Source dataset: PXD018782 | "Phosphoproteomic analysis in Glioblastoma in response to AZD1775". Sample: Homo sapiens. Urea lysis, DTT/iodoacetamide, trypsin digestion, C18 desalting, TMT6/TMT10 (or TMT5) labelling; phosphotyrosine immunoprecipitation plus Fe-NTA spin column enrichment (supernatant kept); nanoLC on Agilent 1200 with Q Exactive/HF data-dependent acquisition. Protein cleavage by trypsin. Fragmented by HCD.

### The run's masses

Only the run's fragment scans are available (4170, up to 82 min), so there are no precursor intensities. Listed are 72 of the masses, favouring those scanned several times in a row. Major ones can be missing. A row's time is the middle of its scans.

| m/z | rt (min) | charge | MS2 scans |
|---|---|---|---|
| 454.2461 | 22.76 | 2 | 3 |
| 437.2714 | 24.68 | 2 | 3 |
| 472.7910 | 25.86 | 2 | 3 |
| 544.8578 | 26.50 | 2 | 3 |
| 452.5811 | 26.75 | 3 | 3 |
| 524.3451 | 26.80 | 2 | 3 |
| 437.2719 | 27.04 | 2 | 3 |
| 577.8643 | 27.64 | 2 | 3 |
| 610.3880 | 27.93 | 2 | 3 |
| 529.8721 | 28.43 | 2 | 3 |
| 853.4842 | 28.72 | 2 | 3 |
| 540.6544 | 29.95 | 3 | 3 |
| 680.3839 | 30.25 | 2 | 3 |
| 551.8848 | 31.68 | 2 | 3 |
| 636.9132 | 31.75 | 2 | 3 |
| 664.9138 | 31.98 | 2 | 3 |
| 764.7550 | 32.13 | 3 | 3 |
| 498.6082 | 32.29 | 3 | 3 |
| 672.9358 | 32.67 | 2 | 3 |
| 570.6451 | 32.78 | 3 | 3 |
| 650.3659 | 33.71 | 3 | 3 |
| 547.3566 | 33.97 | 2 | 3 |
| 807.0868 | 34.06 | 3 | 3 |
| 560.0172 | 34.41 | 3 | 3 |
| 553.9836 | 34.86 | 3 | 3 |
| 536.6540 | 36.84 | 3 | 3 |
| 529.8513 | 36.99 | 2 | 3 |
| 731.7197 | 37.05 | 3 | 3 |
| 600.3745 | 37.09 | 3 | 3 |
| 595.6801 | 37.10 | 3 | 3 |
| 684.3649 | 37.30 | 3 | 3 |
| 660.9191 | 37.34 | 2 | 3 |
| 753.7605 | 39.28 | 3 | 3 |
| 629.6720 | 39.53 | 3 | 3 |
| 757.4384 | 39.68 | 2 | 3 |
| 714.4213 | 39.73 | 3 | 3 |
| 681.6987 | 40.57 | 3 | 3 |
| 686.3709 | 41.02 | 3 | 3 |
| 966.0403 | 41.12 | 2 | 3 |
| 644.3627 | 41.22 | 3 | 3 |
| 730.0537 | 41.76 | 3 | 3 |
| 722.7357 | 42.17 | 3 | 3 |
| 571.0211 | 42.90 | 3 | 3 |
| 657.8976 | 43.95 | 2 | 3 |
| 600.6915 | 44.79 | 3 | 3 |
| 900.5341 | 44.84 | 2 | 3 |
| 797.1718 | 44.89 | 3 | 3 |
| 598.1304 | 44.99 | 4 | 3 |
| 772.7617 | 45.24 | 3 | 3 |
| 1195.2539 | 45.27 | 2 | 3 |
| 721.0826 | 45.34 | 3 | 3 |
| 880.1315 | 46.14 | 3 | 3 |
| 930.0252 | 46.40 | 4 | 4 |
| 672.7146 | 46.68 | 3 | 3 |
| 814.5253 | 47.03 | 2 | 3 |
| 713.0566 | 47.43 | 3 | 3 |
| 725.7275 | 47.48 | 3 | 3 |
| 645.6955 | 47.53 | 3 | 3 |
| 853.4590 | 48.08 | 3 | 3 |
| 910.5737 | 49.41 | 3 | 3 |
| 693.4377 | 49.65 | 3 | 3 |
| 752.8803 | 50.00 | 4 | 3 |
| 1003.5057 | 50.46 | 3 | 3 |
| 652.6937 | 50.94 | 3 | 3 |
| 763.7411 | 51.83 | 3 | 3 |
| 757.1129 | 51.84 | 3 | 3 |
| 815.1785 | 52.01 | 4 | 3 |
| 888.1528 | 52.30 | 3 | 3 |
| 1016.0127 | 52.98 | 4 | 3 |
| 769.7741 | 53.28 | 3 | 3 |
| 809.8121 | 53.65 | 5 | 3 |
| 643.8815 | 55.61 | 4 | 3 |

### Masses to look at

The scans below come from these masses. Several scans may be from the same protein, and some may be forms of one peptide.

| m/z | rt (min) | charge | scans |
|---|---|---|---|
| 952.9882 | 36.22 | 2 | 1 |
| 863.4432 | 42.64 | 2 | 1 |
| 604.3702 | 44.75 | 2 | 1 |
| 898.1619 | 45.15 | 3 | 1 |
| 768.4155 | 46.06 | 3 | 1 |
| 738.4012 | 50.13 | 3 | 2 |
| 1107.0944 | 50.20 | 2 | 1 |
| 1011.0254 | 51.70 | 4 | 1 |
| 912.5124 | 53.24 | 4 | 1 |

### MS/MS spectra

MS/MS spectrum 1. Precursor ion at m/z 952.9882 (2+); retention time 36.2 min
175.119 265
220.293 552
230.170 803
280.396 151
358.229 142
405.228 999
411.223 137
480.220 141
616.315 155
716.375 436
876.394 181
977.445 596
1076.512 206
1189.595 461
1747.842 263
Match: (+229.16)-GAEEMETVIPVDVMR (confidence 0.99)
From: Parkinson disease protein 7 (PARK7, Q99497)
Explained peaks: 175.119 (y1), 230.170 (tag ion), 358.229 (b2), 405.228 (y3), 411.223 (internal PVDV), 616.315 (b4), 716.375 (y6), 876.394 (b6), 977.445 (b7), 1076.512 (b8), 1189.595 (b9)

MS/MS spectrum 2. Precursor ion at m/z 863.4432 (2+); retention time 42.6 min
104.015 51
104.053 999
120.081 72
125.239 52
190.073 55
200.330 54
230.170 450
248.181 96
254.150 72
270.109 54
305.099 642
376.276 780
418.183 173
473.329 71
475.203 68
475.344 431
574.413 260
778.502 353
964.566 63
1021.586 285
Match: (+42.01)-MMLGTEGGEGFVVK(+229.16) (confidence 0.99)
From: Heterogeneous nuclear ribonucleoprotein H (HNRNPH1, P31943)
Explained peaks: 104.053 (immonium M), 120.081 (immonium F), 230.170 (tag ion), 305.099 (b2), 376.276 (y1), 418.183 (b3), 475.203 (b4), 475.344 (y2), 574.413 (y3), 778.502 (y5), 964.566 (y7), 1021.586 (y8)

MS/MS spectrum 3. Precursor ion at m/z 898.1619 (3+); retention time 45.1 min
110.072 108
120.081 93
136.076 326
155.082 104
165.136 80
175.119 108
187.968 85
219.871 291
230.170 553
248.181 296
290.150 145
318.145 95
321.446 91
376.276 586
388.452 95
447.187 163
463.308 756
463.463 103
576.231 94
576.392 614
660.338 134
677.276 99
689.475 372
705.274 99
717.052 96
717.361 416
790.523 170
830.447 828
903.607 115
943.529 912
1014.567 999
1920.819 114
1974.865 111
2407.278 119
Match: (+229.16)-EVSDGIIAPGYEEEALTILSK(+229.16) (confidence 0.99)
From: Bifunctional purine biosynthesis protein ATIC (ATIC, P31939)
Explained peaks: 136.076 (immonium Y), 155.082 (internal PG), 230.170 (tag ion), 318.145 (internal PGY), 376.276 (y1), 447.187 (internal PGYE), 463.308 (y2), 576.231 (internal PGYEE), 576.392 (y3), 660.338 (b4), 689.475 (y4), 705.274 (internal PGYEEE), 717.361 (b5), 790.523 (y5), 830.447 (b6), 903.607 (y6), 943.529 (b7), 1014.567 (b8)

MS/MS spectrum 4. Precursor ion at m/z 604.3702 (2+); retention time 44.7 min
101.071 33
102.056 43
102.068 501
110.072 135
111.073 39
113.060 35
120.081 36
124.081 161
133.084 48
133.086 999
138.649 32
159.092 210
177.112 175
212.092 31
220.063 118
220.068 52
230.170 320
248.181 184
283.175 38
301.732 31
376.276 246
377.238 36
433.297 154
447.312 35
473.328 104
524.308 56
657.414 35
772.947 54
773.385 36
Match: (+229.16)-FGRNAGK(+229.16) (confidence 0.35)
From: Copine-7 (CPNE7, Q9UBL6), if the peptide is right
Explained peaks: 120.081 (immonium F), 230.170 (tag ion), 376.276 (y1), 377.238 (b1), 433.297 (y2)

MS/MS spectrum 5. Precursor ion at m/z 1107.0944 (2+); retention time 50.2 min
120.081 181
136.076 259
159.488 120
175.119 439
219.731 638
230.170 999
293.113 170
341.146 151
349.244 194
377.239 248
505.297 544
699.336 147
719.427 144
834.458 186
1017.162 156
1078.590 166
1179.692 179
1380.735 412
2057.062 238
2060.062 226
Match: (+229.16)-FQLTDC(+57.02)QIYEVLSVIR (confidence 0.90)
From: Dihydropyrimidinase-related protein 2 (DPYSL2, Q16555)
Explained peaks: 120.081 (immonium F), 136.076 (immonium Y), 175.119 (y1), 230.170 (tag ion), 349.244 (a1), 377.239 (b1), 505.297 (b2), 719.427 (b4), 834.458 (b5)

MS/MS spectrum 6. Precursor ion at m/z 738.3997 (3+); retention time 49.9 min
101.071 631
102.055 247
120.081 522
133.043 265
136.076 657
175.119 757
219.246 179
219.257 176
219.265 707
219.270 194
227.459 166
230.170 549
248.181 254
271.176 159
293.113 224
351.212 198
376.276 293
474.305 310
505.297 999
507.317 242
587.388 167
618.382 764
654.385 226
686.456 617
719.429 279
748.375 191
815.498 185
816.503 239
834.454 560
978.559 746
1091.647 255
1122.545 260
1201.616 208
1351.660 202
The same neutral mass as scan 5, at another charge and at about the same time. Recurring here: scan 5's b2, b4, b5 and y1.
Match: (+229.16)-FQLTDC(+57.02)QIYEVLSVIR (confidence 0.99)
From: Dihydropyrimidinase-related protein 2 (DPYSL2, Q16555)
Explained peaks: 101.071 (immonium Q), 102.055 (immonium E), 120.081 (immonium F), 133.043 (immonium C(cam)), 136.076 (immonium Y), 175.119 (y1), 230.170 (tag ion), 271.176 (y2-NH3), 293.113 (internal YE), 474.305 (y4), 505.297 (b2), 587.388 (y5), 618.382 (b3), 686.456 (y6), 719.429 (b4), 815.498 (y7), 834.454 (b5), 978.559 (y8), 1091.647 (y9), 1122.545 (b7)

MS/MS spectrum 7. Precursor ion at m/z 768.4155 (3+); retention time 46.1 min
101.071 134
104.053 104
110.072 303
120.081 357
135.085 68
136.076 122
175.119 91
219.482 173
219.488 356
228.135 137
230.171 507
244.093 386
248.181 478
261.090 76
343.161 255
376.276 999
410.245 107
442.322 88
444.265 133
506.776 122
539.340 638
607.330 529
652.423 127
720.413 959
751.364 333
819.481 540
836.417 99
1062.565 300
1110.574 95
Match: (+229.16)-DVYIVQDLMETDLYK(+229.16) (confidence 0.99)
From: Mitogen-activated protein kinase 3 (MAPK3, P27361) (or a close relative)
Explained peaks: 101.071 (immonium Q), 104.053 (immonium M), 136.076 (immonium Y), 228.135 (internal VQ), 230.171 (tag ion), 244.093 (internal QD), 261.090 (internal ME), 343.161 (internal VQD), 376.276 (y1), 444.265 (b2), 539.340 (y2), 607.330 (b3), 652.423 (y3), 720.413 (b4), 819.481 (b5), 1062.565 (b7), 1110.574 (y7-H2O)

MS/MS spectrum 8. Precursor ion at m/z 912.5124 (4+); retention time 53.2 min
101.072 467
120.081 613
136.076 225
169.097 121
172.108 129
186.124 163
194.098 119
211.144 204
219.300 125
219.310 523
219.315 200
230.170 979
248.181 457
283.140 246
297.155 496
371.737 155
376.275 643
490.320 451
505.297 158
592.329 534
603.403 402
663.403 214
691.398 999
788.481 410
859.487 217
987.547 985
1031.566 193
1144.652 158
Match: unassigned
A peptide near this m/z would explain some peaks: (+229.16)-FQSVPAQPGQTSPLLQYFGILLDQGQLNK(+229.16) [z=4] - 376.275 (y1), 490.320 (y2), 505.297 (b2), 592.329 (b3), 603.403 (y3), 691.398 (b4), 788.481 (y5), 859.487 (b6), 987.547 (b7), 1031.566 (y7), 1144.652 (y8)

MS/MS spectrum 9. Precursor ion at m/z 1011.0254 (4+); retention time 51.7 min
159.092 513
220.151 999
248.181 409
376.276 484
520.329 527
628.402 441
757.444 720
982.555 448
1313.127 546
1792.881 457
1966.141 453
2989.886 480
Match: (+229.16)-WLVEPQIDDPNSNLEEAINEAEAITSVNSLGSK(+229.16) (confidence 0.60)
From: Endonuclease domain-containing 1 protein (ENDOD1, O94919), if the peptide is right
Explained peaks: 159.092 (immonium W), 376.276 (y1), 520.329 (y3), 628.402 (b3), 757.444 (b4), 982.555 (b6)

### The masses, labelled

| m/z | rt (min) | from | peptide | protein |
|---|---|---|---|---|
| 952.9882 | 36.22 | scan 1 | (+229.16)-GAEEMETVIPVDVMR | PARK7 |
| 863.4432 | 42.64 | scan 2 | (+42.01)-MMLGTEGGEGFVVK(+229.16) | HNRNPH1 |
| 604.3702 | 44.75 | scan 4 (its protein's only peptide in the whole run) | (+229.16)-FGRNAGK(+229.16) (only a guess) | CPNE7, if the peptide is right (rests on one peptide) |
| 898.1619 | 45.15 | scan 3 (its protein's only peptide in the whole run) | (+229.16)-EVSDGIIAPGYEEEALTILSK(+229.16) | ATIC (rests on one peptide) |
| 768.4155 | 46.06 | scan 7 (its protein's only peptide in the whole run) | (+229.16)-DVYIVQDLMETDLYK(+229.16) | MAPK3 (or a close relative) (rests on one peptide) |
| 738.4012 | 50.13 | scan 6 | (+229.16)-FQLTDC(+57.02)QIYEVLSVIR | DPYSL2 |
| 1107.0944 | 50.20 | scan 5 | (+229.16)-FQLTDC(+57.02)QIYEVLSVIR | DPYSL2 |
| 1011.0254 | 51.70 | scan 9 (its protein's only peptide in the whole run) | (+229.16)-WLVEPQIDDPNSNLEEAINEAEAITSVNSLGSK(+229.16) (uncertain) | ENDOD1, if the peptide is right (rests on one peptide) |
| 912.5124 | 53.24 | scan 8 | unassigned | - |